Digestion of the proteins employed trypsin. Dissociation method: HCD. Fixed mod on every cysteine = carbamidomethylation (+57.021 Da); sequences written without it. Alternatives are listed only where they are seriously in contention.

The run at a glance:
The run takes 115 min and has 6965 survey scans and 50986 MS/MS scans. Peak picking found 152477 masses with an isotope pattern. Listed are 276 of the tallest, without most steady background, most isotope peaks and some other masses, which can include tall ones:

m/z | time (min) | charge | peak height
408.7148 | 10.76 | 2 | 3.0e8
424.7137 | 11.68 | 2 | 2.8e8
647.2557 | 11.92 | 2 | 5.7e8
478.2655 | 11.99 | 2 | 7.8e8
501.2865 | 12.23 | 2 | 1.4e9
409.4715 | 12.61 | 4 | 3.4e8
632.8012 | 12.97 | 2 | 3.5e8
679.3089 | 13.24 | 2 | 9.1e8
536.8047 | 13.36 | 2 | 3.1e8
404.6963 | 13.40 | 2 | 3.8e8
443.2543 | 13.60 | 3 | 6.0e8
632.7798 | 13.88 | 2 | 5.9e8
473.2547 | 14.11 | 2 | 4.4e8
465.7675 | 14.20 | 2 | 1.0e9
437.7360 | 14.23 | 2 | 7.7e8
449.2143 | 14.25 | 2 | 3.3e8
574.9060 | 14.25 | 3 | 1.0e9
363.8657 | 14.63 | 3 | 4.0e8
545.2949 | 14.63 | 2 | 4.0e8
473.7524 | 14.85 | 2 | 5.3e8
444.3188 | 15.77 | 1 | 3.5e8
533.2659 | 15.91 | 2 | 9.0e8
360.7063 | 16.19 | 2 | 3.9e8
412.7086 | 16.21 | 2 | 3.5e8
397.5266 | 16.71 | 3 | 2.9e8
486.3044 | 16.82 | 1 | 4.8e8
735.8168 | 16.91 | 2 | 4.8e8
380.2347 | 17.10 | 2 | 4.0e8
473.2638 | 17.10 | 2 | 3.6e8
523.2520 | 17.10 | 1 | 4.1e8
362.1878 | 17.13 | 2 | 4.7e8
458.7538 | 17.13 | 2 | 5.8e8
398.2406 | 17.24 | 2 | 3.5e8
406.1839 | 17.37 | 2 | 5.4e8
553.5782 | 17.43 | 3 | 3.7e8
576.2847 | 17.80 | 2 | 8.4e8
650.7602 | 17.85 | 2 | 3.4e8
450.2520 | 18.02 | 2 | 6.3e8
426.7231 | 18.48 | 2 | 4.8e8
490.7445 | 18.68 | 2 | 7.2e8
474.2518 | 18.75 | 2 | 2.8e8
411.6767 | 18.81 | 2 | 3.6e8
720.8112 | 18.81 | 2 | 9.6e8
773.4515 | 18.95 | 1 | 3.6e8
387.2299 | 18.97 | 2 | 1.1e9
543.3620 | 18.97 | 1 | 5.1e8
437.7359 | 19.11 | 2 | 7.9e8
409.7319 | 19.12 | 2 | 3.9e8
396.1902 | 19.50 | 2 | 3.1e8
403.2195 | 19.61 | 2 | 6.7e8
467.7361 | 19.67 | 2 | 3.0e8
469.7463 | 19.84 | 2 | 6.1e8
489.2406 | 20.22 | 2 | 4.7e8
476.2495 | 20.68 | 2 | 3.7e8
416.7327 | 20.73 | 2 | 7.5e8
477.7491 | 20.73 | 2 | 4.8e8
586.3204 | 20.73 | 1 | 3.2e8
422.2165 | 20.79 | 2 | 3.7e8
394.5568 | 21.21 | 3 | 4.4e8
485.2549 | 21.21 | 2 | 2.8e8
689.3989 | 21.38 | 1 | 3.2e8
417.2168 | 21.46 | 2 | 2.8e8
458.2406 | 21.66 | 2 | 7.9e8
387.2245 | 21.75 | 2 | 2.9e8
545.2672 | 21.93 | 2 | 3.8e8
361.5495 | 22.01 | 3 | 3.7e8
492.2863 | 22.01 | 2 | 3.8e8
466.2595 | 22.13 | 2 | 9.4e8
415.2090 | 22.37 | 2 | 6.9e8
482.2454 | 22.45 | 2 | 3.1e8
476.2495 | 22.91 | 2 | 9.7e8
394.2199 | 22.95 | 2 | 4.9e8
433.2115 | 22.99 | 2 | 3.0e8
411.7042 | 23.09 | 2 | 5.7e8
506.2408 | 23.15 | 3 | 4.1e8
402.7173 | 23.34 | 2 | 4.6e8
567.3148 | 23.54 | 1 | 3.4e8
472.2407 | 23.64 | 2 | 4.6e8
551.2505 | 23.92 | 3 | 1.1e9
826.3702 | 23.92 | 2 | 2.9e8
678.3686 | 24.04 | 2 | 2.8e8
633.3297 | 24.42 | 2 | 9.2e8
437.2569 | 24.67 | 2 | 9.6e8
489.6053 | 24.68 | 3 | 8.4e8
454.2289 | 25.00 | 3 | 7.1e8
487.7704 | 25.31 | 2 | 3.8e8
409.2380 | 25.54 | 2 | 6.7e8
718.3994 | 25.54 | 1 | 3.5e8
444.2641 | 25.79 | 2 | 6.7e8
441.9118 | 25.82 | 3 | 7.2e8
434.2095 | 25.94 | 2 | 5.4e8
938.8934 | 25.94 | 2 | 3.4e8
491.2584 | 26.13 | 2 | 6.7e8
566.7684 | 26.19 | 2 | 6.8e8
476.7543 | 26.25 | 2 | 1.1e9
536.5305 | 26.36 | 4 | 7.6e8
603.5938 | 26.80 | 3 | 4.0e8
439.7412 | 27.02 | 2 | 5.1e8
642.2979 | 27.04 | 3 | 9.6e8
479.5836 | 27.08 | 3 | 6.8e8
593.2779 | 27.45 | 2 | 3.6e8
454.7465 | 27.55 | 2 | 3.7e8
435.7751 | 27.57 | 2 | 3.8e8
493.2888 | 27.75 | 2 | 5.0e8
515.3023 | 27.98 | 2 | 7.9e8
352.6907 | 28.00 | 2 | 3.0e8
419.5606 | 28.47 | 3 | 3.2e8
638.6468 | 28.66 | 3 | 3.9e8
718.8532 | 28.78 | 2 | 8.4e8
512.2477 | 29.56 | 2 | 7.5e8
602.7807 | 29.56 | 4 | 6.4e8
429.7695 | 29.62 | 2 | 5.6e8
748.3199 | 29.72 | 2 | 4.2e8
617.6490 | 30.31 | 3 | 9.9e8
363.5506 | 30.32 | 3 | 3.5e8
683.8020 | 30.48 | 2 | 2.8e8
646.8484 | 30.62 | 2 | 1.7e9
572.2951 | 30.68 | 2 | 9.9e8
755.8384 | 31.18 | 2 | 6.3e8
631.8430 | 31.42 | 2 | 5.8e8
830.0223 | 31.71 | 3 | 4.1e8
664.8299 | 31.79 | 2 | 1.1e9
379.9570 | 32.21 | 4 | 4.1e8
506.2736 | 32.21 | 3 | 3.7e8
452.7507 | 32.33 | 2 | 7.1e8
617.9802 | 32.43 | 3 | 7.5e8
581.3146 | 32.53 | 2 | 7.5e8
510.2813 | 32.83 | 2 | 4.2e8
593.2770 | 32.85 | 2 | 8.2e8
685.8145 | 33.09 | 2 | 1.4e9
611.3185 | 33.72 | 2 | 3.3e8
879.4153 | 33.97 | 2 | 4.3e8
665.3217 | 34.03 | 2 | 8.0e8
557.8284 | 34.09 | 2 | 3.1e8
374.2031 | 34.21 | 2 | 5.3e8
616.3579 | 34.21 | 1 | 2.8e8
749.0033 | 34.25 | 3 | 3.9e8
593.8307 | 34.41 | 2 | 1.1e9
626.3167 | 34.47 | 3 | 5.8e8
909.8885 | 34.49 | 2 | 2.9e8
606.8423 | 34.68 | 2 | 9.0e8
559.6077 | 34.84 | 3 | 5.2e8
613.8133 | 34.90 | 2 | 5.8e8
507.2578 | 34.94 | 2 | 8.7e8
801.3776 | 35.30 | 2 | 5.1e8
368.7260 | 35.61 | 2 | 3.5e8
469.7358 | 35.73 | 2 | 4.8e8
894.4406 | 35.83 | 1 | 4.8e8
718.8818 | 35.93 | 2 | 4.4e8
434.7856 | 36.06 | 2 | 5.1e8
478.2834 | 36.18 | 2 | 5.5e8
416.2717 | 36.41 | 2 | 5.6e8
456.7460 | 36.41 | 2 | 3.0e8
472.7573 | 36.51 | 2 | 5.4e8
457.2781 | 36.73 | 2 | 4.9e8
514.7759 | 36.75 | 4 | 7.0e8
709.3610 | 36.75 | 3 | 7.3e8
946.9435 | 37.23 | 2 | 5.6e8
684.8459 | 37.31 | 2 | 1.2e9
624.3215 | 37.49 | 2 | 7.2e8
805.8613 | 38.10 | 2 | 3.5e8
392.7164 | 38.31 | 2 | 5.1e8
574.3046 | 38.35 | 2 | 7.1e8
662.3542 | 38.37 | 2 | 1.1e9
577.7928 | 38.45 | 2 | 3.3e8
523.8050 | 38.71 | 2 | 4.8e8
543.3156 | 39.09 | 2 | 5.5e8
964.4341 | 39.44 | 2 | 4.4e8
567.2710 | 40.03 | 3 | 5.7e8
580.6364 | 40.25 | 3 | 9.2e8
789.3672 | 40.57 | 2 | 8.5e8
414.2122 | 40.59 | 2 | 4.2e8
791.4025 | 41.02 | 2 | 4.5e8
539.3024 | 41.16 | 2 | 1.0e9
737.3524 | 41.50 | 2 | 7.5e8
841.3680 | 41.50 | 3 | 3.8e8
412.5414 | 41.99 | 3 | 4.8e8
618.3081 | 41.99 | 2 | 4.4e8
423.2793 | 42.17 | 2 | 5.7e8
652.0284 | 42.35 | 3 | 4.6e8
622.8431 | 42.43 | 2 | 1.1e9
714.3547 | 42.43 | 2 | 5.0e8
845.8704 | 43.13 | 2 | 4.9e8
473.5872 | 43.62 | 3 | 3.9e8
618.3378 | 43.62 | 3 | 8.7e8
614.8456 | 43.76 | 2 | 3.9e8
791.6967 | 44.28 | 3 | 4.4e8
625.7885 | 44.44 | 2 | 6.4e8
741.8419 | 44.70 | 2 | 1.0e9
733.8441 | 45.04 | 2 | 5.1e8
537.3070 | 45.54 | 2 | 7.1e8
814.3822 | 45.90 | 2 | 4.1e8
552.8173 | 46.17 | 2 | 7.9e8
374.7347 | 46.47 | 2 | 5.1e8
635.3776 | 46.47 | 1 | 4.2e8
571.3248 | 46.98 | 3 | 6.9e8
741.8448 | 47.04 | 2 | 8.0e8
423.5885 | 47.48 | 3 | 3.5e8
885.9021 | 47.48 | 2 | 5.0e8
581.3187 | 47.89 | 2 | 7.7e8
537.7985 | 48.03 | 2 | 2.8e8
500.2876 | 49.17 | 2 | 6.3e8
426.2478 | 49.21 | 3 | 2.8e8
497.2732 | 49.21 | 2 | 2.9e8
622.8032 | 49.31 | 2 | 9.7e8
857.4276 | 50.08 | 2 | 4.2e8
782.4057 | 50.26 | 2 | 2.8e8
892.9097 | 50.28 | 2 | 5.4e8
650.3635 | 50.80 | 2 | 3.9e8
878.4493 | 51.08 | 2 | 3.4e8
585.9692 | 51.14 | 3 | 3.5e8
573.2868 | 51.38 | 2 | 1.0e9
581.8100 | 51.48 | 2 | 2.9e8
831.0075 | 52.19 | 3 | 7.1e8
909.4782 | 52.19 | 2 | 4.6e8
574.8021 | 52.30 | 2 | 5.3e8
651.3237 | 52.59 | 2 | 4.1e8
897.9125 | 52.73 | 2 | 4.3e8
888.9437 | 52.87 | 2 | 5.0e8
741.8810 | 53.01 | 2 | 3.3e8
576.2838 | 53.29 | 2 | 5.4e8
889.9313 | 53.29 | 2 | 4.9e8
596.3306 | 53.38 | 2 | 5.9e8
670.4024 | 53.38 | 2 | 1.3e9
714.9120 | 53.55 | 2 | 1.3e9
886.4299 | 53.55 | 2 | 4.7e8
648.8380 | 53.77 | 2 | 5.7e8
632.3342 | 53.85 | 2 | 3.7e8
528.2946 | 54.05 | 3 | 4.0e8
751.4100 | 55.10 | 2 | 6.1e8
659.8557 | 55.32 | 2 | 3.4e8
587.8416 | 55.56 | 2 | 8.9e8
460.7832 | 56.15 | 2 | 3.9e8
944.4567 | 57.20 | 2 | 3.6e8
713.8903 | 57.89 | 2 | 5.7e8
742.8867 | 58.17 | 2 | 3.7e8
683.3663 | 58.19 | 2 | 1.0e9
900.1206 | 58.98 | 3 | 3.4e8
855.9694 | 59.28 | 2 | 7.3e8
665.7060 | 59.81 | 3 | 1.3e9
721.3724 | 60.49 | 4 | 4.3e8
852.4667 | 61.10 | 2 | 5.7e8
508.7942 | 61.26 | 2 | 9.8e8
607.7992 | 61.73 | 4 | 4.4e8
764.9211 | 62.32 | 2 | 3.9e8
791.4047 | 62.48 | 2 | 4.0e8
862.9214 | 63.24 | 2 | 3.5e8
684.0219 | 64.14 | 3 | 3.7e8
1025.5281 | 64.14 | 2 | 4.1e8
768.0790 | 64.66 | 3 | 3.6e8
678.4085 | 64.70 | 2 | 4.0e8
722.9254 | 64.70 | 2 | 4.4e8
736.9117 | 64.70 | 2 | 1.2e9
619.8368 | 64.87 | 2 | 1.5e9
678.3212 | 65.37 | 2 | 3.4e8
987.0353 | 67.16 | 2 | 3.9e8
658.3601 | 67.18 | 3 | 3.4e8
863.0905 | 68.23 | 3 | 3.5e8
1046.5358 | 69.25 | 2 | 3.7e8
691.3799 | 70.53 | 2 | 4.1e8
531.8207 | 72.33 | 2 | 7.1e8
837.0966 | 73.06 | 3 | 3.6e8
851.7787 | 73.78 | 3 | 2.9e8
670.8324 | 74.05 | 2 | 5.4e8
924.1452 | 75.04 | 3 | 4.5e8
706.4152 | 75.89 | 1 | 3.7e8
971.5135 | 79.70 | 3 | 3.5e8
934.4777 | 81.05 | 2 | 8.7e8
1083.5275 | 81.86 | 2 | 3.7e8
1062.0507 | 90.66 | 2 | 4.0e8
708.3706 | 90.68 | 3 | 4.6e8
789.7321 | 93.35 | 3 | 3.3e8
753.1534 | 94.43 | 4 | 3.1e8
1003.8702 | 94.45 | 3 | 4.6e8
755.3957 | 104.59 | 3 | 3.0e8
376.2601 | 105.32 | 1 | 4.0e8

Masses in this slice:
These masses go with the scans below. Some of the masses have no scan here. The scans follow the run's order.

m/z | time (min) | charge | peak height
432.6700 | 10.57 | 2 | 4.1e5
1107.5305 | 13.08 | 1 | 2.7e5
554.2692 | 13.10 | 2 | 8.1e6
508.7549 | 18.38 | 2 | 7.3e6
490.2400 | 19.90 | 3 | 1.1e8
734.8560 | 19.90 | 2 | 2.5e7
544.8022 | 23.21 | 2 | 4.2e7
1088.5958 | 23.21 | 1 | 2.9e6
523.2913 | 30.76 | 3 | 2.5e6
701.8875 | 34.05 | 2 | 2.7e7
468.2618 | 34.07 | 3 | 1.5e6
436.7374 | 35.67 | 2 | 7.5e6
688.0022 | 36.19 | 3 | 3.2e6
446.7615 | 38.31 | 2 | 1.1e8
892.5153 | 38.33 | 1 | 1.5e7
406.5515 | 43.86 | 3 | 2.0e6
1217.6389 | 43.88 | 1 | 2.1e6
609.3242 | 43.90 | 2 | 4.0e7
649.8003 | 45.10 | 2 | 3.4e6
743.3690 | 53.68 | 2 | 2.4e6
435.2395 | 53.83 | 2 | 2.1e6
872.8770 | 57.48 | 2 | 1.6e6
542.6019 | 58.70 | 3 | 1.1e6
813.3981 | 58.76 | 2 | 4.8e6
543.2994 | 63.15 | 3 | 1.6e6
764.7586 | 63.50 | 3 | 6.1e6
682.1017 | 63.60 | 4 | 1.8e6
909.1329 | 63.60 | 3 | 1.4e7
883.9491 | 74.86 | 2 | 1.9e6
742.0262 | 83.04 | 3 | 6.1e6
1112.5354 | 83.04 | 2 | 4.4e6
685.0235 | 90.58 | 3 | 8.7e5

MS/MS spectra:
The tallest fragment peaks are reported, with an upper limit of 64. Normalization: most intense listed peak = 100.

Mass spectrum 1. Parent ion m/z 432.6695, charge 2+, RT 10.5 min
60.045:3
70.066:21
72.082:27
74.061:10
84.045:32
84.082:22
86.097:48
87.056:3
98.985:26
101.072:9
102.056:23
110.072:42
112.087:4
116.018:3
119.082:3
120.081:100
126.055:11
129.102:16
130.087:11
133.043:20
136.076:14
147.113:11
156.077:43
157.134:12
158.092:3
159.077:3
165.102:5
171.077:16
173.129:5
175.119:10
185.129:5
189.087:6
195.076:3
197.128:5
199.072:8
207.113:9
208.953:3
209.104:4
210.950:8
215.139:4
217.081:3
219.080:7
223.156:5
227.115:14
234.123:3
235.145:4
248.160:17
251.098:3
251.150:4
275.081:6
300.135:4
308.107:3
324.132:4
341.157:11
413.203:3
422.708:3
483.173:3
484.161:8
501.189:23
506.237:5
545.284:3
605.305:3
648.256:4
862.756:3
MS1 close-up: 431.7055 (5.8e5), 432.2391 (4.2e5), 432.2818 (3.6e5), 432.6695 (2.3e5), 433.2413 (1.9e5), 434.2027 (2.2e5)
Shortlist: {"ESFCNAH": "almost certain"}
Identified fragments: 60.045 [immonium S] | 84.045 [immonium E-H2O] | 87.056 [immonium N] | 102.056 [a1] | 110.072 [immonium H] | 120.081 [immonium F] | 133.043 [immonium C(cam)] | 156.077 [y1] | 189.087 [a2] | 199.072 [b2-H2O] | 209.104 [y2-H2O] | 217.081 [b2] | 227.115 [y2] | 251.098 [y4(2+)] | 324.132 [y3-NH3] | 341.157 [y3] | 484.161 [y4-NH3] | 501.189 [y4] | 648.256 [y5]

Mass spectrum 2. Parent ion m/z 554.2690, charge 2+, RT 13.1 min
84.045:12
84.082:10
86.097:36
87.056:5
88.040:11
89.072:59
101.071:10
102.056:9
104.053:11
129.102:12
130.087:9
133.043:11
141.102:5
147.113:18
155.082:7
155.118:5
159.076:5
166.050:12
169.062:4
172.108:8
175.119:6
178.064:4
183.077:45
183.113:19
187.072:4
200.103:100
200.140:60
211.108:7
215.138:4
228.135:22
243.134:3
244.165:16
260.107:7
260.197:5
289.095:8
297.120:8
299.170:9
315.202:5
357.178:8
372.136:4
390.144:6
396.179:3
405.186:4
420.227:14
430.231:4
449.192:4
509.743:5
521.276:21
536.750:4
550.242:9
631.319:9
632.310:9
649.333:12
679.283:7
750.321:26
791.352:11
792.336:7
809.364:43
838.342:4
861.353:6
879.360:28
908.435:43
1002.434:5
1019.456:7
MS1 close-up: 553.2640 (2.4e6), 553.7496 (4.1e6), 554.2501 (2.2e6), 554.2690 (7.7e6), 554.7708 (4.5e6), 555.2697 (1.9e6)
Shortlist: {"AQVCQTCLK": "almost certain"}
Identified fragments: 84.045 [immonium Q-NH3] | 84.082 [immonium K-NH3] | 86.097 [immonium L/I] | 101.071 [immonium Q] | 129.102 [y1-H2O] | 130.087 [y1-NH3] | 133.043 [immonium C(cam)] | 147.113 [y1] | 172.108 [a2] | 183.077 [b2-NH3] | 200.103 [b2] | 200.140 [QV-CO internal] | 228.135 [QV internal] | 260.107 [VC internal] | 260.197 [y2] | 289.095 [CQ internal] | 299.170 [b3] | 372.136 [CQT-H2O internal] | 390.144 [CQT internal] | 396.179 [y6-H2O(2+)] | 405.186 [y6(2+)] | 420.227 [y3] | 509.743 [y8-H2O(2+)] | 521.276 [y4] | 631.319 [y5-H2O] | 632.310 [y5-NH3] | 649.333 [y5] | 791.352 [y6-H2O] | 792.336 [y6-NH3] | 809.364 [y6] | 908.435 [y7] | 1019.456 [y8-NH3]

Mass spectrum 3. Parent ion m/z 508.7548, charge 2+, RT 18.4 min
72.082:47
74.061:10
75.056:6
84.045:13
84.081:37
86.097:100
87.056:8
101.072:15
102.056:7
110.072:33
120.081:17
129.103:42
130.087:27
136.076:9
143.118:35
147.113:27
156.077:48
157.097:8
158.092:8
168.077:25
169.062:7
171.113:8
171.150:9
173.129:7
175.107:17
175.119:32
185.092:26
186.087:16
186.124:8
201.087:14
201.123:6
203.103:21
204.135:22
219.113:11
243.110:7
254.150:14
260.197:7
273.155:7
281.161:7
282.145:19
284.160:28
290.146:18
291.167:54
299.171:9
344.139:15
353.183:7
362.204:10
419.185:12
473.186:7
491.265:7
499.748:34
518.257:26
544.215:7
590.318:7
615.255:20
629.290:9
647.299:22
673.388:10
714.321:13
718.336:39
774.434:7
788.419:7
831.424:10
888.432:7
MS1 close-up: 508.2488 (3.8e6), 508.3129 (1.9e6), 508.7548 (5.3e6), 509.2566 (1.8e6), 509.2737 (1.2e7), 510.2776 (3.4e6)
Shortlist: {"QGIAEVEDR": "almost certain"}
Identified fragments: 72.082 [immonium V] | 84.045 [immonium E-H2O] | 86.097 [immonium L/I] | 101.072 [a1] | 102.056 [immonium E] | 158.092 [a2] | 168.077 [b2-H2O] | 169.062 [b2-NH3] | 175.119 [y1] | 186.087 [b2] | 281.161 [b3-H2O] | 282.145 [b3-NH3] | 290.146 [y2] | 299.171 [b3] | 353.183 [b4-NH3] | 419.185 [y3] | 473.186 [EVED internal] | 499.748 [prec-H2O(2+)] | 518.257 [y4] | 629.290 [y5-H2O] | 647.299 [y5] | 718.336 [y6] | 831.424 [y7] | 888.432 [y8]

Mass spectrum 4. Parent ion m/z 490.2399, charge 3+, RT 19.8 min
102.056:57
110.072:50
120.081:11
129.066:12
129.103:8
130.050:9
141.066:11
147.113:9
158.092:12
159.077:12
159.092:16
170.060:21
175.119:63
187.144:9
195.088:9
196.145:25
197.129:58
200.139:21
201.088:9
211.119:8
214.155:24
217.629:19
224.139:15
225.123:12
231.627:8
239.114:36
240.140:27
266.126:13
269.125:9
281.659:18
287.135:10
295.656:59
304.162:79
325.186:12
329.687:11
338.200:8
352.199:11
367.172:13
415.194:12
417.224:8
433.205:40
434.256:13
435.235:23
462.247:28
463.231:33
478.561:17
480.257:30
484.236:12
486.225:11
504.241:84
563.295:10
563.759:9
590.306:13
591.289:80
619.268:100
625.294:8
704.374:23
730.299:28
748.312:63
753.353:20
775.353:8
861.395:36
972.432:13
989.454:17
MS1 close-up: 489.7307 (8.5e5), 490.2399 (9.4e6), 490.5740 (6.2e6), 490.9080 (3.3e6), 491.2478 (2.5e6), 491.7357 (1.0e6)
Shortlist: {"QLTHQLEDAEER": "almost certain"}
Identified fragments: 102.056 [immonium E] | 110.072 [immonium H] | 158.092 [y1-NH3] | 175.119 [y1] | 201.088 [AE internal] | 211.119 [TH-CO internal] | 214.155 [a2] | 224.139 [b2-H2O] | 225.123 [b2-NH3] | 231.627 [b4-H2O(2+)] | 239.114 [TH internal] | 266.126 [HQ internal] | 287.135 [y2-NH3] | 295.656 [b5-H2O(2+)] | 304.162 [y2] | 325.186 [b3-H2O] | 352.199 [b6-H2O(2+)] | 367.172 [THQ internal] | 415.194 [y3-H2O] | 433.205 [y3] | 462.247 [b4-H2O] | 463.231 [b4-NH3] | 480.257 [b4] | 484.236 [prec-H2O(3+)] | 504.241 [y4] | 563.759 [y9(2+)] | 590.306 [b5-H2O] | 591.289 [b5-NH3] | 619.268 [y5] | 704.374 [b6-NH3] | 730.299 [y6-H2O] | 748.312 [y6] | 861.395 [y7] | 972.432 [y8-NH3] | 989.454 [y8]

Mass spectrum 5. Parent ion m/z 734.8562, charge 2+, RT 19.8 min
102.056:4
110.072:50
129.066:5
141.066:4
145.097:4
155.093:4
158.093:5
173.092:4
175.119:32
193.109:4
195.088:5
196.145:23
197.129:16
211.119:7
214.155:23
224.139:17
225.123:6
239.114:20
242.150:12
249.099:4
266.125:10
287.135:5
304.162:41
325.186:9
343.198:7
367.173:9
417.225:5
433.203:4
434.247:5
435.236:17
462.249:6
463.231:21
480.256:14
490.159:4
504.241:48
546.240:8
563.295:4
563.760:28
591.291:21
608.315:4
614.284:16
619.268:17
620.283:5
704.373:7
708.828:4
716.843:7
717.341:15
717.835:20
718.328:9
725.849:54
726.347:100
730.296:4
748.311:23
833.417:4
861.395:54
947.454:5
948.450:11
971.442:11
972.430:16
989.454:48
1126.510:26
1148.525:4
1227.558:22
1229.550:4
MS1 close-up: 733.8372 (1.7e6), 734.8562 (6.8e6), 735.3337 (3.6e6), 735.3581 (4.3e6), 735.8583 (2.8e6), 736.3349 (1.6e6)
Same neutral mass as scan 4, at another charge and at about the same time. Recurring here: that scan's y2, y3, y4, y5, y6, y7, y8 and y9(2+).
Shortlist: {"QLTHQLEDAEER": "almost certain"}
Identified fragments: 102.056 [immonium E] | 110.072 [immonium H] | 158.093 [y1-NH3] | 175.119 [y1] | 211.119 [TH-CO internal] | 214.155 [a2] | 224.139 [b2-H2O] | 225.123 [b2-NH3] | 239.114 [TH internal] | 242.150 [b2] | 266.125 [HQ internal] | 287.135 [y2-NH3] | 304.162 [y2] | 325.186 [b3-H2O] | 343.198 [b3] | 367.173 [THQ internal] | 433.203 [y3] | 462.249 [b4-H2O] | 463.231 [b4-NH3] | 480.256 [b4] | 504.241 [y4] | 563.760 [y9(2+)] | 591.291 [b5-NH3] | 608.315 [b5] | 614.284 [y10(2+)] | 619.268 [y5] | 704.373 [b6-NH3] | 725.849 [prec-H2O(2+)] | 726.347 [prec-NH3(2+)] | 730.296 [y6-H2O] | 748.311 [y6] | 833.417 [b7-NH3] | 861.395 [y7] | 947.454 [b8-H2O] | 948.450 [b8-NH3] | 971.442 [y8-H2O] | 972.430 [y8-NH3] | 989.454 [y8] | 1126.510 [y9] | 1148.525 [b10-NH3] | 1227.558 [y10]

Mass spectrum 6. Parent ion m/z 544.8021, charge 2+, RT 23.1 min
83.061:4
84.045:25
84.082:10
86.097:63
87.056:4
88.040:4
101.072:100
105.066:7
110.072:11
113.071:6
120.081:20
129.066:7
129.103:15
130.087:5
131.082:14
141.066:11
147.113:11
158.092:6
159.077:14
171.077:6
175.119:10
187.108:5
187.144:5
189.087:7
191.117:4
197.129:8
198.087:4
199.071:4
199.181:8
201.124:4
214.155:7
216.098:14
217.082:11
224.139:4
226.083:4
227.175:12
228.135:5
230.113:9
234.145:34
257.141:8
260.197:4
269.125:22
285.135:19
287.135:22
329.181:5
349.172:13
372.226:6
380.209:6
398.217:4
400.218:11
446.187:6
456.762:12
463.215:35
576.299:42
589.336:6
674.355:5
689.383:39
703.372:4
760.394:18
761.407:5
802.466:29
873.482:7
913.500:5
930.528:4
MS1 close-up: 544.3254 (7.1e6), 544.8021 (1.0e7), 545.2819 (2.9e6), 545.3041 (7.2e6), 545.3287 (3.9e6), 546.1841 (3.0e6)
Shortlist: {"ASQLLINDSK": "almost certain"}
Identified fragments: 84.045 [immonium Q-NH3] | 84.082 [immonium K-NH3] | 86.097 [immonium L/I] | 87.056 [immonium N] | 88.040 [immonium D] | 101.072 [immonium Q] | 129.103 [y1-H2O] | 130.087 [y1-NH3] | 131.082 [a2] | 141.066 [b2-H2O] | 147.113 [y1] | 159.077 [b2] | 198.087 [SQ-H2O internal] | 199.181 [LL-CO internal] | 216.098 [SQ internal] | 227.175 [LL internal] | 228.135 [IN internal] | 234.145 [y2] | 269.125 [b3-H2O] | 287.135 [b3] | 329.181 [SQL internal] | 349.172 [y3] | 372.226 [a4] | 400.218 [b4] | 446.187 [y4-NH3] | 456.762 [y8-H2O(2+)] | 463.215 [y4] | 576.299 [y5] | 689.383 [y6] | 802.466 [y7] | 913.500 [y8-NH3] | 930.528 [y8]

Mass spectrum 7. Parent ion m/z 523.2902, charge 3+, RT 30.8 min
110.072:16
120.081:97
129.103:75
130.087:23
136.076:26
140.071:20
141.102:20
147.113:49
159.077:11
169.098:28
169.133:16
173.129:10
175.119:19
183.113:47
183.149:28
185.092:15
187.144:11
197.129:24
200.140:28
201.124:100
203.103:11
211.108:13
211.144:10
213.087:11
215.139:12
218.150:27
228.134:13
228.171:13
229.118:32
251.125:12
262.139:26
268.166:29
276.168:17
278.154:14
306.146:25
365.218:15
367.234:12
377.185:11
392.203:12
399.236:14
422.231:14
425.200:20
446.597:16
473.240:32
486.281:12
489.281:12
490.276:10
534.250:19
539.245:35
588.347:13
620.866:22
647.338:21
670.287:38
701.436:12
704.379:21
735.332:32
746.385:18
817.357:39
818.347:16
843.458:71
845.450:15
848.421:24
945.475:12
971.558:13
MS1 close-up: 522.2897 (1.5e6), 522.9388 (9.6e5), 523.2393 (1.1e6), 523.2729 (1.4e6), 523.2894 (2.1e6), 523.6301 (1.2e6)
Shortlist: {"ETPAVVKPVIEETR": "highly likely"}
Identified fragments: 175.119 [y1] | 203.103 [a2] | 213.087 [b2-H2O] | 276.168 [y2] | 422.231 [y7(2+)] | 446.597 [y12(3+)] | 486.281 [y8(2+)] | 534.250 [y4] | 620.866 [y11(2+)] | 647.338 [y5] | 843.458 [y7] | 971.558 [y8]

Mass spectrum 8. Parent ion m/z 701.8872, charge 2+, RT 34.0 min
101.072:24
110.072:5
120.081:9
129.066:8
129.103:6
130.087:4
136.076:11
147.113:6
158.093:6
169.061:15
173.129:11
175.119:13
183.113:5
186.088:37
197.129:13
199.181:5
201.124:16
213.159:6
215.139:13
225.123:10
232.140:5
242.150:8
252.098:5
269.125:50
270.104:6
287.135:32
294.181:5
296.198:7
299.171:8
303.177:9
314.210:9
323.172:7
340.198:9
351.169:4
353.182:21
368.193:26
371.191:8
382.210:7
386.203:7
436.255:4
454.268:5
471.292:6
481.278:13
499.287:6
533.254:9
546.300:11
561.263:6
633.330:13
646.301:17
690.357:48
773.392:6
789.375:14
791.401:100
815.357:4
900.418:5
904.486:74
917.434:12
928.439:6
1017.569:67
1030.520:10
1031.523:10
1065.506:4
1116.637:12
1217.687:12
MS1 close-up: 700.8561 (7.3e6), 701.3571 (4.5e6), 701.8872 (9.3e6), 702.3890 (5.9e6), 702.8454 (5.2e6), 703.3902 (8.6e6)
Shortlist: {"GQTVLITGSGSGLGR": "almost certain"}
Identified fragments: 101.072 [immonium Q] | 158.093 [a2] | 169.061 [b2-NH3] | 173.129 [TV-CO internal] | 175.119 [y1] | 183.113 [TV-H2O internal] | 186.088 [b2] | 197.129 [IT-H2O internal] | 201.124 [TV internal] | 213.159 [VL internal] | 215.139 [IT internal] | 232.140 [y2] | 269.125 [b3-H2O] | 287.135 [b3] | 296.198 [TVL-H2O internal] | 314.210 [TVL internal] | 368.193 [b4-H2O] | 386.203 [b4] | 471.292 [a5] | 481.278 [b5-H2O] | 499.287 [b5] | 546.300 [y6] | 633.330 [y7] | 690.357 [y8] | 773.392 [y9-H2O] | 791.401 [y9] | 904.486 [y10] | 1017.569 [y11] | 1116.637 [y12] | 1217.687 [y13]
Likely co-fragmented peptide: ELQLQVEEEQR/2 at m/z 700.86, with 303.177 [y2] | 371.191 [b3] | 561.263 [y4] | 789.375 [y6] | 917.434 [y7] | 1030.520 [y8]

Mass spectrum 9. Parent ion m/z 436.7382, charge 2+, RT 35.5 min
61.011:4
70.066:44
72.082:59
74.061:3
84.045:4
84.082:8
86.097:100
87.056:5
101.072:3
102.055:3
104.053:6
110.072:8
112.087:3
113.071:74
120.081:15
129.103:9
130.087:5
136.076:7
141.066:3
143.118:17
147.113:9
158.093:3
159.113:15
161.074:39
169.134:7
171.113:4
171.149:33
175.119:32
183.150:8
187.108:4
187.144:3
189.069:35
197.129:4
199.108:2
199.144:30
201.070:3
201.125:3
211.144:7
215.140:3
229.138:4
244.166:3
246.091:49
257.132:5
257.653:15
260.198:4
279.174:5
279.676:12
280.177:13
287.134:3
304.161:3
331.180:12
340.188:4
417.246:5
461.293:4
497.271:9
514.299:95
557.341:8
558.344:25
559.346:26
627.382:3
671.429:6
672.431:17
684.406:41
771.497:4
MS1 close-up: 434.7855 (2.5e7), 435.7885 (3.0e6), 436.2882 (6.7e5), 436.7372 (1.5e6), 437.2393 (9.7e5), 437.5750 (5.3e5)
Shortlist: {"GMGLPLER": "almost certain"}
Identified fragments: 70.066 [immonium P] | 84.045 [immonium E-H2O] | 86.097 [immonium L/I] | 102.055 [immonium E] | 104.053 [immonium M] | 112.087 [immonium R-NH3] | 143.118 [GL-CO internal] | 158.093 [y1-NH3] | 161.074 [a2] | 171.113 [GL internal] | 175.119 [y1] | 183.150 [LP-CO internal] | 189.069 [b2] | 211.144 [LP internal] | 246.091 [b3] | 257.653 [y4(2+)] | 287.134 [y2-NH3] | 304.161 [y2] | 340.188 [PLE internal] | 417.246 [y3] | 497.271 [y4-NH3] | 514.299 [y4] | 627.382 [y5] | 684.406 [y6]

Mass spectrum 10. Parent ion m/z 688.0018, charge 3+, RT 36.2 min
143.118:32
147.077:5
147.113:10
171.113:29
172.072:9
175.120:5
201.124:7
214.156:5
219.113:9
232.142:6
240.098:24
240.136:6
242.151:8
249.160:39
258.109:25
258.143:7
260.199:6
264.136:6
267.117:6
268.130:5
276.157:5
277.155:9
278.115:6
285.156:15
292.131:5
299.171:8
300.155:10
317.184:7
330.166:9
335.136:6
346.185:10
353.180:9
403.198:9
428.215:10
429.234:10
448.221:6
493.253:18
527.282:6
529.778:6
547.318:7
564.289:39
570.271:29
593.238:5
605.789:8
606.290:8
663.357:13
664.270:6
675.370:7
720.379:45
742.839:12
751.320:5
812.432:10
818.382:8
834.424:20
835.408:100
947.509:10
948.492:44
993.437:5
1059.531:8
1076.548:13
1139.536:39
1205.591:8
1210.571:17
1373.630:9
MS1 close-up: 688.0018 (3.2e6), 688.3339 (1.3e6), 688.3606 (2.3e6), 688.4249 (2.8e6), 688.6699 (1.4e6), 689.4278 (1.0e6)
Shortlist: {"LYNGLQYAPDDHQASIEK": "almost certain"}
Identified fragments: 147.113 [y1] | 249.160 [a2] | 258.143 [y2-H2O] | 276.157 [y2] | 277.155 [b2] | 285.156 [NGL internal] | 299.171 [GLQ internal] | 330.166 [SIE internal] | 335.136 [YNG internal] | 448.221 [b4] | 570.271 [y10(2+)] | 605.789 [y11(2+)] | 606.290 [y11(2+) 13C] | 664.270 [PDDHQA internal] | 675.370 [y6] | 742.839 [y13-NH3(2+)] | 812.432 [y7] | 834.424 [b7-H2O] | 835.408 [b7-NH3] | 1139.536 [y10] | 1210.571 [y11] | 1373.630 [y12]

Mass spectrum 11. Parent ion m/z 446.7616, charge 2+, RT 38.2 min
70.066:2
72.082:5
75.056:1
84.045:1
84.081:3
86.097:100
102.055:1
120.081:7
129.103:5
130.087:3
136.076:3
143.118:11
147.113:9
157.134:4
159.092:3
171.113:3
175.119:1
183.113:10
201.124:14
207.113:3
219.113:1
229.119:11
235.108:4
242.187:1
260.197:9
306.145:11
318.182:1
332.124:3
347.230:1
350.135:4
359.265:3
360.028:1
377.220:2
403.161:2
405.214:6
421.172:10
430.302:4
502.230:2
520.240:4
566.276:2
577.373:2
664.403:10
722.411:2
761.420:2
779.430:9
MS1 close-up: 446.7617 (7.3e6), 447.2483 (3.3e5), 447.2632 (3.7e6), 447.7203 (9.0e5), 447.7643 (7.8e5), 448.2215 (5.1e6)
Shortlist: {"LDSFAVIK": "almost certain"}
Identified fragments: 72.082 [immonium V] | 84.081 [immonium K-NH3] | 86.097 [immonium L/I] | 120.081 [immonium F] | 129.103 [y1-H2O] | 130.087 [y1-NH3] | 143.118 [AV-CO internal] | 147.113 [y1] | 171.113 [AV internal] | 201.124 [a2] | 207.113 [SF-CO internal] | 219.113 [FA internal] | 229.119 [b2] | 235.108 [SF internal] | 242.187 [y2-H2O] | 260.197 [y2] | 306.145 [SFA internal] | 318.182 [FAV internal] | 332.124 [DSF-H2O internal] | 350.135 [DSF internal] | 359.265 [y3] | 405.214 [SFAV internal] | 421.172 [DSFA internal] | 430.302 [y4] | 577.373 [y5] | 664.403 [y6] | 761.420 [y7-H2O] | 779.430 [y7]

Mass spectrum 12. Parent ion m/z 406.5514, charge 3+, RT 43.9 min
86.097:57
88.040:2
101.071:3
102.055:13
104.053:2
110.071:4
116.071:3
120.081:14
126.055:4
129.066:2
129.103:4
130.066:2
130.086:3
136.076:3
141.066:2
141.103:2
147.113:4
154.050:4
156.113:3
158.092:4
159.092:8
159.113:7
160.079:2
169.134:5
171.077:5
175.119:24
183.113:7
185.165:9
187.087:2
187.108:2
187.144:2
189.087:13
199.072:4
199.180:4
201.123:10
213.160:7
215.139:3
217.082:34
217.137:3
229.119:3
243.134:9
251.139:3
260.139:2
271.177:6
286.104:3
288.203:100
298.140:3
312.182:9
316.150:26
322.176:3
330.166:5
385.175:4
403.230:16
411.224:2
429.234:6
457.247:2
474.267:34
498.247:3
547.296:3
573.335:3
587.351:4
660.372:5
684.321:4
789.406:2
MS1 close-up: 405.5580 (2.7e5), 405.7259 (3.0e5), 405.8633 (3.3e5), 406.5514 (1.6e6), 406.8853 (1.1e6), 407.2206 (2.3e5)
Shortlist: {"SEVLESVADIR": "almost certain"}
Identified fragments: 86.097 [immonium L/I] | 88.040 [immonium D] | 102.055 [immonium E] | 158.092 [y1-NH3] | 159.113 [SV-CO internal] | 175.119 [y1] | 185.165 [VL-CO internal] | 187.108 [SV internal] | 189.087 [a2] | 199.072 [b2-H2O] | 201.123 [EV-CO internal] | 213.160 [VL internal] | 215.139 [LE-CO internal] | 217.082 [b2] | 229.119 [EV internal] | 243.134 [LE internal] | 271.177 [y2-NH3] | 288.203 [y2] | 298.140 [b3-H2O] | 316.150 [b3] | 322.176 [y6-NH3(2+)] | 330.166 [LES internal] | 403.230 [y3] | 411.224 [b4-H2O] | 429.234 [b4] | 474.267 [y4] | 573.335 [y5] | 660.372 [y6] | 789.406 [y7]

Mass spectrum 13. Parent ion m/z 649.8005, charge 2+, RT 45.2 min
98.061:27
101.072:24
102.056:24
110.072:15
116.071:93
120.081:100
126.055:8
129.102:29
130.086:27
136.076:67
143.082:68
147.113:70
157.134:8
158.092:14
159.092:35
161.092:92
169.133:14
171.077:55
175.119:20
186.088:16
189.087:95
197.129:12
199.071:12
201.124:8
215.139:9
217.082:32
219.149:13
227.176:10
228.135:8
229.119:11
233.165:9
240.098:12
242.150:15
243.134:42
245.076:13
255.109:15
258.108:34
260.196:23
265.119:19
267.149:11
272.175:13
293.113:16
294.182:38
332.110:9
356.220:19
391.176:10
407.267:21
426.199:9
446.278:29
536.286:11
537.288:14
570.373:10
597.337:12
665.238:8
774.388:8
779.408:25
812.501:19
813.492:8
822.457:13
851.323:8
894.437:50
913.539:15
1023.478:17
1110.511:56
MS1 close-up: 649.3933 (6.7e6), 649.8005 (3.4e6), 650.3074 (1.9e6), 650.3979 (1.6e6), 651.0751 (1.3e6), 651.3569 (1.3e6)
Shortlist: {"STSEDEGFWIK": "almost certain"}
Identified fragments: 102.056 [immonium E] | 120.081 [immonium F] | 129.102 [y1-H2O] | 130.086 [y1-NH3] | 147.113 [y1] | 159.092 [immonium W] | 161.092 [a2] | 171.077 [b2-H2O] | 189.087 [b2] | 199.071 [SE-H2O internal] | 217.082 [SE internal] | 245.076 [ED internal] | 258.108 [b3-H2O] | 260.196 [y2] | 332.110 [SED internal] | 391.176 [GFW internal] | 446.278 [y3] | 779.408 [y6] | 894.437 [y7] | 1023.478 [y8] | 1110.511 [y9]

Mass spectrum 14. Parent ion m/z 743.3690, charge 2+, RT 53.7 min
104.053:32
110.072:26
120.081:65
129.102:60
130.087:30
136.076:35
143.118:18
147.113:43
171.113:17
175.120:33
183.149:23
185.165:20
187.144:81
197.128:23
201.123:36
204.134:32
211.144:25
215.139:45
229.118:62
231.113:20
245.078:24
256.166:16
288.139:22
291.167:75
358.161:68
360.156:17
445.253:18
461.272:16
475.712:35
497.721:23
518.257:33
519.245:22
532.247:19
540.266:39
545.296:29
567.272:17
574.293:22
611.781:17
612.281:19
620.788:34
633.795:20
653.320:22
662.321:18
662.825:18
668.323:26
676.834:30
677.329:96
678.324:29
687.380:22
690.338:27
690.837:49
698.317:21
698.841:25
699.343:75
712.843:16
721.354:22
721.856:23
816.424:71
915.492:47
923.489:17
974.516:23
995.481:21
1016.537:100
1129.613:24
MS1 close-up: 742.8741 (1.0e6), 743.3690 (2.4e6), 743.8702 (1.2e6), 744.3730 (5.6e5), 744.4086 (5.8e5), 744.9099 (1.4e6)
Shortlist: unknown

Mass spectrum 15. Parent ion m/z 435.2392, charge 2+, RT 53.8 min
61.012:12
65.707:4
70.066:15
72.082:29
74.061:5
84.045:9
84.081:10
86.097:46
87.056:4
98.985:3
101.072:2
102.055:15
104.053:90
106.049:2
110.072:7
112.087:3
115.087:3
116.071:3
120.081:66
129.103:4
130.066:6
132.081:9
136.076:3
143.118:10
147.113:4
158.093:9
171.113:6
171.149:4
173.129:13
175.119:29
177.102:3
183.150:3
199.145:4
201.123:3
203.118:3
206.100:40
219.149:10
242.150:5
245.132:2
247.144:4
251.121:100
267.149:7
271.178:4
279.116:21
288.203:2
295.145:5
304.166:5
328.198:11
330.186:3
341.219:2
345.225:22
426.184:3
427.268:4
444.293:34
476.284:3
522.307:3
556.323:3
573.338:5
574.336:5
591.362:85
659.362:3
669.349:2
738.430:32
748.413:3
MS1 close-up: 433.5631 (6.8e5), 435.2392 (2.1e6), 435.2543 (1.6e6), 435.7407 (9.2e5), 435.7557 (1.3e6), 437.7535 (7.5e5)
Shortlist: {"MFFVGLR": "almost certain"}
Identified fragments: 72.082 [immonium V] | 86.097 [immonium L/I] | 104.053 [immonium M] | 112.087 [immonium R-NH3] | 120.081 [immonium F] | 143.118 [GL-CO internal] | 158.093 [y1-NH3] | 171.113 [GL internal] | 175.119 [y1] | 219.149 [FV-CO internal] | 247.144 [FV internal] | 251.121 [a2] | 267.149 [FF-CO internal] | 271.178 [y2-NH3] | 279.116 [b2] | 288.203 [y2] | 295.145 [FF internal] | 304.166 [FVG internal] | 328.198 [y3-NH3] | 345.225 [y3] | 426.184 [b3] | 427.268 [y4-NH3] | 444.293 [y4] | 574.336 [y5-NH3] | 591.362 [y5] | 738.430 [y6]

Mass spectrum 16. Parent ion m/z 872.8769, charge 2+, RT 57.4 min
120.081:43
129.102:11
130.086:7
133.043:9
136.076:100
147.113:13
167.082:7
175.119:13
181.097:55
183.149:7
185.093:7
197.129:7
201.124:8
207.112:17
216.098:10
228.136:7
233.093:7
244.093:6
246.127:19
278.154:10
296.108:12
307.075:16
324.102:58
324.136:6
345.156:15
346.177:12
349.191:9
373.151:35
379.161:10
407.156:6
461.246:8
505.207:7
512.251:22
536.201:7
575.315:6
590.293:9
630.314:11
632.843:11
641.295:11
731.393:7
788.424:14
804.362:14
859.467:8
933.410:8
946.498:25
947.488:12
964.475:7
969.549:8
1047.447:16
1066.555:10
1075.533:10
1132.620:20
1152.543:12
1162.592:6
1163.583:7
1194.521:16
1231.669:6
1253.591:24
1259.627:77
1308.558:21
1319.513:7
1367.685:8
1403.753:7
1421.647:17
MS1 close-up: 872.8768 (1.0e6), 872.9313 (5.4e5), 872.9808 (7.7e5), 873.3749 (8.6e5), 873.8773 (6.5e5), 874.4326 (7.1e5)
Shortlist: {"YCINFNEYEYAMK": "almost certain"}
Identified fragments: 120.081 [immonium F] | 129.102 [y1-H2O] | 130.086 [y1-NH3] | 133.043 [immonium C(cam)] | 136.076 [immonium Y] | 147.113 [y1] | 278.154 [y2] | 296.108 [a2] | 324.102 [b2] | 349.191 [y3] | 407.156 [NEY internal] | 505.207 [NFNE internal] | 512.251 [y4] | 536.201 [NEYE internal] | 641.295 [y5] | 804.362 [y6] | 933.410 [y7] | 1047.447 [y8] | 1194.521 [y9] | 1308.558 [y10] | 1421.647 [y11]

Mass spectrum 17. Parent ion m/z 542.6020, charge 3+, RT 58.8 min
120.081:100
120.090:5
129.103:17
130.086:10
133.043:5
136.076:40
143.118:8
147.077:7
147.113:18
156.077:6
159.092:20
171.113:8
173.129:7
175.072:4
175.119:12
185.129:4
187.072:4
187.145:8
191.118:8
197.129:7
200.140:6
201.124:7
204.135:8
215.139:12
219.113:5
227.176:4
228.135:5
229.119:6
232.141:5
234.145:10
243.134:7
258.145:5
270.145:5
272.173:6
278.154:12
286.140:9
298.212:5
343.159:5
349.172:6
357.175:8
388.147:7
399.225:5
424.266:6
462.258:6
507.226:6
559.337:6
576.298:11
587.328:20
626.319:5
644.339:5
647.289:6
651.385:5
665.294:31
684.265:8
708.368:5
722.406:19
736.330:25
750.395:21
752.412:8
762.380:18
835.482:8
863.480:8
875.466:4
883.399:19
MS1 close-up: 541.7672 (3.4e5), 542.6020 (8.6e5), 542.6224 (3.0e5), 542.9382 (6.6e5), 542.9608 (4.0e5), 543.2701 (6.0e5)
Shortlist: {"SSLGIDAVFAGTNDMK": "highly likely"}
Identified fragments: 120.081 [immonium F] | 129.103 [y1-H2O] | 130.086 [y1-NH3] | 147.077 [a2] | 147.113 [y1] | 175.072 [b2] | 258.145 [SLG internal] | 270.145 [b3-H2O] | 278.154 [y2] | 286.140 [GID internal] | 357.175 [GIDA internal] | 388.147 [GTND internal] | 399.225 [LGID internal] | 507.226 [y4] | 626.319 [b7-H2O] | 647.289 [y6-H2O] | 665.294 [y6] | 736.330 [y7] | 883.399 [y8]

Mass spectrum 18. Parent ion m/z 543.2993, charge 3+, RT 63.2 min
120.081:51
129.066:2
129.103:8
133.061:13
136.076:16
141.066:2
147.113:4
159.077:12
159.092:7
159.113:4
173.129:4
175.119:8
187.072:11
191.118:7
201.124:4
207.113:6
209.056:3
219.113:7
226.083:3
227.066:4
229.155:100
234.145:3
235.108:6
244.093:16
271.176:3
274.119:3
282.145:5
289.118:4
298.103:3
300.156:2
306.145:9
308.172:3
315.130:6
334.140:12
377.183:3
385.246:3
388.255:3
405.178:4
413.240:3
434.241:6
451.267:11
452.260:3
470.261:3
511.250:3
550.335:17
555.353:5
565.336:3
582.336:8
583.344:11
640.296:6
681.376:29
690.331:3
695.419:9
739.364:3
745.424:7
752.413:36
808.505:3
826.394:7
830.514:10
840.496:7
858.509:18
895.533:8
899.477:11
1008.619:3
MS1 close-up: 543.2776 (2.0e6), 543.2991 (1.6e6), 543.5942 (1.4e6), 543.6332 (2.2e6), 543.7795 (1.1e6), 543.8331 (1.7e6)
Shortlist: {"DQAAYALSILGHVAAK": "almost certain"}
Identified fragments: 129.103 [y1-H2O] | 136.076 [immonium Y] | 147.113 [y1] | 201.124 [y2-NH3] | 226.083 [b2-H2O] | 227.066 [b2-NH3] | 244.093 [b2] | 271.176 [y3-H2O] | 298.103 [b3-NH3] | 315.130 [b3] | 388.255 [y4] | 582.336 [y6] | 695.419 [y7] | 808.505 [y8] | 895.533 [y9] | 1008.619 [y10]

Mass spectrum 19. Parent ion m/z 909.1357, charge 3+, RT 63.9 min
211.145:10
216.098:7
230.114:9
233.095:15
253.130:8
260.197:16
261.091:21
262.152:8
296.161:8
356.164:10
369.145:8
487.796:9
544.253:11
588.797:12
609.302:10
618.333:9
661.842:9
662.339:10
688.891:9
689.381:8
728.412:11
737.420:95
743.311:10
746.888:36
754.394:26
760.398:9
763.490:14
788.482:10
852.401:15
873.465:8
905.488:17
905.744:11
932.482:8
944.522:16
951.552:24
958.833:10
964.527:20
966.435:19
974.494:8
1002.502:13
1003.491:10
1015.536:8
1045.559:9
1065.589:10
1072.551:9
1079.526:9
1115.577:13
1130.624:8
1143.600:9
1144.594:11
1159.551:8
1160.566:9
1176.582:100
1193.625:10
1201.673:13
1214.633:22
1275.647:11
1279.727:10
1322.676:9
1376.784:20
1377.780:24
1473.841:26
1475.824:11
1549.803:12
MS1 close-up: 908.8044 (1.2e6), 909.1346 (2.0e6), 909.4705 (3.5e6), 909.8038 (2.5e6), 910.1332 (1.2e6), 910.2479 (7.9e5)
Shortlist: {"VSYGHPLPITQEQVPLNGWAFESR": "almost certain"}
Identified fragments: 262.152 [y2] | 544.253 [b5] | 588.797 [y10(2+)] | 609.302 [y5] | 661.842 [b12(2+)] | 662.339 [b12(2+) 13C] | 754.394 [b7] | 852.401 [y7] | 964.527 [b9] | 966.435 [y8] | 1079.526 [y9] | 1159.551 [y10-NH3] | 1176.582 [y10] | 1193.625 [b11] | 1275.647 [y11] | 1322.676 [b12] | 1549.803 [b14]

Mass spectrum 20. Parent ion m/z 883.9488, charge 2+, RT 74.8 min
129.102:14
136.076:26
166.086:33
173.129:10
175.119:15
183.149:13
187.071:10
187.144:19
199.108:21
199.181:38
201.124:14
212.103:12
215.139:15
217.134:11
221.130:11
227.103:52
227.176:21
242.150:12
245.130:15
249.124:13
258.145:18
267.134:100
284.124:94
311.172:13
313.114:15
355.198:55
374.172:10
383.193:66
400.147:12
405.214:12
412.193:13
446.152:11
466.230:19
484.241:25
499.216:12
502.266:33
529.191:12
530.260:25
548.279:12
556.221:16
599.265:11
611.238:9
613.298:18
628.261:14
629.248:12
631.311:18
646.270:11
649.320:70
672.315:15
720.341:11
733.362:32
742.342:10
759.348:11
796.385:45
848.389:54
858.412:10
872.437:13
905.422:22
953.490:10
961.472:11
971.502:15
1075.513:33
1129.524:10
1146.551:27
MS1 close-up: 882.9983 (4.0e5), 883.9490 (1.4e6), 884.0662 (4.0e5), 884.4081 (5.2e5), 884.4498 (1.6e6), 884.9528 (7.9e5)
Shortlist: {"LIESNDTVVFPEGVTF": "highly likely"}
Identified fragments: 166.086 [y1] | 199.181 [a2] | 227.176 [b2] | 249.124 [y2-H2O] | 258.145 [GVT internal] | 267.134 [y2] | 284.124 [PEG internal] | 374.172 [FPE internal] | 383.193 [PEGV internal] | 405.214 [y4-H2O] | 446.152 [ESND internal] | 484.241 [PEGVT internal] | 631.311 [y6-H2O] | 649.320 [y6] | 672.315 [b6] | 796.385 [y7] | 872.437 [b8] | 953.490 [b9-H2O] | 971.502 [b9]

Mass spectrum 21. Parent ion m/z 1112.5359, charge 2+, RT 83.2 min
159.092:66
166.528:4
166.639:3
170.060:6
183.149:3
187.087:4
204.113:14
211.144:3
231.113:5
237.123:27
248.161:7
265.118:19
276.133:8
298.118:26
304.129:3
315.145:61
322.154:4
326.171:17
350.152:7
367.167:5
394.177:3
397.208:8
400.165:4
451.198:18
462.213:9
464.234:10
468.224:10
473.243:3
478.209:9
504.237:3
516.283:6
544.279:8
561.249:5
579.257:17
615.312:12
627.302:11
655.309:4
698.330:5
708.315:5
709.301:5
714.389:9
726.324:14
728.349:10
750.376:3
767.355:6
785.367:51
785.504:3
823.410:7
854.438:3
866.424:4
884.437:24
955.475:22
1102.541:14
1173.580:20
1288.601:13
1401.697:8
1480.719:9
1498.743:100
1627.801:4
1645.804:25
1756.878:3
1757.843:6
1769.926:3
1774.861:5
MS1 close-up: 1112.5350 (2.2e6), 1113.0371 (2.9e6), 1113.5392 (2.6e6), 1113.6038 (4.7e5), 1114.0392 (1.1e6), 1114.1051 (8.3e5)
Shortlist: {"TYWQFPLDAFAVGTYSETK": "almost certain"}
Identified fragments: 159.092 [immonium W] | 183.149 [PL-CO internal] | 211.144 [PL internal] | 237.123 [a2] | 248.161 [y2] | 265.118 [b2] | 276.133 [QF internal] | 315.145 [WQ internal] | 322.154 [YW-CO internal] | 326.171 [PLD internal] | 350.152 [YW internal] | 397.208 [PLDA internal] | 451.198 [b3] | 462.213 [WQF internal] | 464.234 [y4] | 473.243 [FPLD internal] | 478.209 [YWQ internal] | 544.279 [PLDAF internal] | 561.249 [b4-H2O] | 579.257 [b4] | 615.312 [PLDAFA internal] | 627.302 [y5] | 698.330 [a5] | 708.315 [b5-H2O] | 709.301 [b5-NH3] | 726.324 [b5] | 728.349 [y6] | 767.355 [y7-H2O] | 785.367 [y7] | 823.410 [y15(2+)] | 866.424 [y8-H2O] | 884.437 [y8] | 955.475 [y9] | 1102.541 [y10] | 1173.580 [y11] | 1288.601 [y12] | 1401.697 [y13] | 1498.743 [y14] | 1627.801 [y15-H2O] | 1645.804 [y15]

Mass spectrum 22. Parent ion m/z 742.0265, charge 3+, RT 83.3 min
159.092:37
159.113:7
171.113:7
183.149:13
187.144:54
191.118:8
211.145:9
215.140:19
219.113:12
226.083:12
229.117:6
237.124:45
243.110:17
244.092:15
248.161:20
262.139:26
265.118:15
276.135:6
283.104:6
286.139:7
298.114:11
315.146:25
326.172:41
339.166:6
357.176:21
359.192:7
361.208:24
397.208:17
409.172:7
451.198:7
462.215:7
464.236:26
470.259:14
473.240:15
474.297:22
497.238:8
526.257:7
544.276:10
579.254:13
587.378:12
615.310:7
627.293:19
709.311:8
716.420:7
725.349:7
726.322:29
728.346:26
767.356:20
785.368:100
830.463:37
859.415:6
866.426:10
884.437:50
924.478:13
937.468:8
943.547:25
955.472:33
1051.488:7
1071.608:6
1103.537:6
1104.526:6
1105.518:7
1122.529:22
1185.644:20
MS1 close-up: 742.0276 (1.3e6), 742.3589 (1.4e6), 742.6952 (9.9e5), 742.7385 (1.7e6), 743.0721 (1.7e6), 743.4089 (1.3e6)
Same neutral mass as scan 21, at another charge and at about the same time. Recurring here: that scan's b5, y2, y4, y5, y6, y7, y8 and y9.
Shortlist: {"TYWQFPLDAFAVGTYSETK": "almost certain"}
Identified fragments: 159.092 [immonium W] | 171.113 [AV internal] | 183.149 [PL-CO internal] | 191.118 [AF-CO internal] | 211.145 [PL internal] | 219.113 [AF internal] | 229.117 [LD internal] | 237.124 [a2] | 248.161 [y2] | 265.118 [b2] | 276.135 [QF internal] | 315.146 [WQ internal] | 326.172 [PLD internal] | 359.192 [y3-H2O] | 397.208 [PLDA internal] | 409.172 [GTYS internal] | 451.198 [b3] | 462.215 [WQF internal] | 464.236 [y4] | 473.240 [FPLD internal] | 544.276 [PLDAF internal] | 579.254 [b4] | 615.310 [PLDAFA internal] | 627.293 [y5] | 726.322 [b5] | 728.346 [y6] | 767.356 [y7-H2O] | 785.368 [y7] | 866.426 [y8-H2O] | 884.437 [y8] | 937.468 [y9-H2O] | 955.472 [y9] | 1051.488 [b8] | 1122.529 [b9]
Likely co-fragmented peptide: TIGNAGLDISVNQLNEIIVDK/3 at m/z 742.74, with 215.140 [b2] | 262.139 [y2] | 361.208 [y3] | 587.378 [y5] | 716.420 [y6] | 830.463 [y7] | 943.547 [y8] | 1071.608 [y9] | 1185.644 [y10]

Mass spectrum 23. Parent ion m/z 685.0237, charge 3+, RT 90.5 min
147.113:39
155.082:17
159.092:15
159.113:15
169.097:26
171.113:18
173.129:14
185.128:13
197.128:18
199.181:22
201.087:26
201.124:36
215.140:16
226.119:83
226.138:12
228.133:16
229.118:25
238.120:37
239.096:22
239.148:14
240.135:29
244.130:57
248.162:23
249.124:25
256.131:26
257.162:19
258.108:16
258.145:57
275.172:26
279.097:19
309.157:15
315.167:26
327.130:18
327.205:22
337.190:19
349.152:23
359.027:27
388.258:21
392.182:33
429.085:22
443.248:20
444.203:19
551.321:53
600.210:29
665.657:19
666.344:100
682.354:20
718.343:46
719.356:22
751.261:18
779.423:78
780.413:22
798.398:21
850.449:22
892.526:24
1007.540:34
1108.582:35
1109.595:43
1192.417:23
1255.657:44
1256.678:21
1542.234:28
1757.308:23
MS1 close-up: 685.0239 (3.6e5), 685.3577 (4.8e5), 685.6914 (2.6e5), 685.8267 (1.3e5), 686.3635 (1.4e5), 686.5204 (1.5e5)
Shortlist: {"GSVAEPASVFTDLIDYIQK": "almost certain"}
Identified fragments: 147.113 [y1] | 169.097 [PA internal] | 171.113 [VA internal] | 201.087 [AE internal] | 201.124 [DL-CO internal] | 226.119 [b3-H2O] | 229.118 [DL internal] | 238.120 [PAS-H2O internal] | 244.130 [b3] | 249.124 [FT internal] | 256.131 [PAS internal] | 257.162 [y2-H2O] | 258.145 [y2-NH3] | 275.172 [y2] | 279.097 [DY internal] | 315.167 [b4] | 388.258 [y3] | 392.182 [IDY internal] | 443.248 [TDLI internal] | 444.203 [b5] | 551.321 [y4] | 666.344 [y5] | 779.423 [y6] | 798.398 [b9] | 892.526 [y7] | 1007.540 [y8] | 1108.582 [y9] | 1109.595 [y9 13C] | 1255.657 [y10]

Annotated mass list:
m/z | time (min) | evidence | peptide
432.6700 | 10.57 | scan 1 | ESFCNAH
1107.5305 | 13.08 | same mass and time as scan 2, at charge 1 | AQVCQTCLK
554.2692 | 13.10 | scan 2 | AQVCQTCLK
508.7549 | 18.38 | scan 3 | QGIAEVEDR
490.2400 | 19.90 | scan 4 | QLTHQLEDAEER
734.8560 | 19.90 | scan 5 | QLTHQLEDAEER
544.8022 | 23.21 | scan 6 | ASQLLINDSK
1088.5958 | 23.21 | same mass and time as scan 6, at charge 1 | ASQLLINDSK
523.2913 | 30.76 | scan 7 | ETPAVVKPVIEETR
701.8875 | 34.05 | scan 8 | GQTVLITGSGSGLGR
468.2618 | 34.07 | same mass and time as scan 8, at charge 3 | GQTVLITGSGSGLGR
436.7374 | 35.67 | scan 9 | GMGLPLER
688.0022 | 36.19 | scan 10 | LYNGLQYAPDDHQASIEK
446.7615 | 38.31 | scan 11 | LDSFAVIK
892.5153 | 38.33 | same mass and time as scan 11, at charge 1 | LDSFAVIK
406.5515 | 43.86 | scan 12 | SEVLESVADIR
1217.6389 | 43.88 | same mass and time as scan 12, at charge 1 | SEVLESVADIR
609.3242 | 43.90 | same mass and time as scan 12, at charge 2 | SEVLESVADIR
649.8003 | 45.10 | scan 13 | STSEDEGFWIK
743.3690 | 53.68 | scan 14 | unlabelled
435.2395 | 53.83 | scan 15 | MFFVGLR
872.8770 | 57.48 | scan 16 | YCINFNEYEYAMK
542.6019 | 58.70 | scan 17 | SSLGIDAVFAGTNDMK
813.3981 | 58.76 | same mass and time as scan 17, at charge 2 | SSLGIDAVFAGTNDMK
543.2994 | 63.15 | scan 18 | DQAAYALSILGHVAAK
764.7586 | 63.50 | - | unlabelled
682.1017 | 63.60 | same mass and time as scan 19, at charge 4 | VSYGHPLPITQEQVPLNGWAFESR
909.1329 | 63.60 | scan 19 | VSYGHPLPITQEQVPLNGWAFESR
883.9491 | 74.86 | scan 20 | LIESNDTVVFPEGVTF
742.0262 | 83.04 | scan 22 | TYWQFPLDAFAVGTYSETK
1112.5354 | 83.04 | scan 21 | TYWQFPLDAFAVGTYSETK
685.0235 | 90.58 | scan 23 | GSVAEPASVFTDLIDYIQK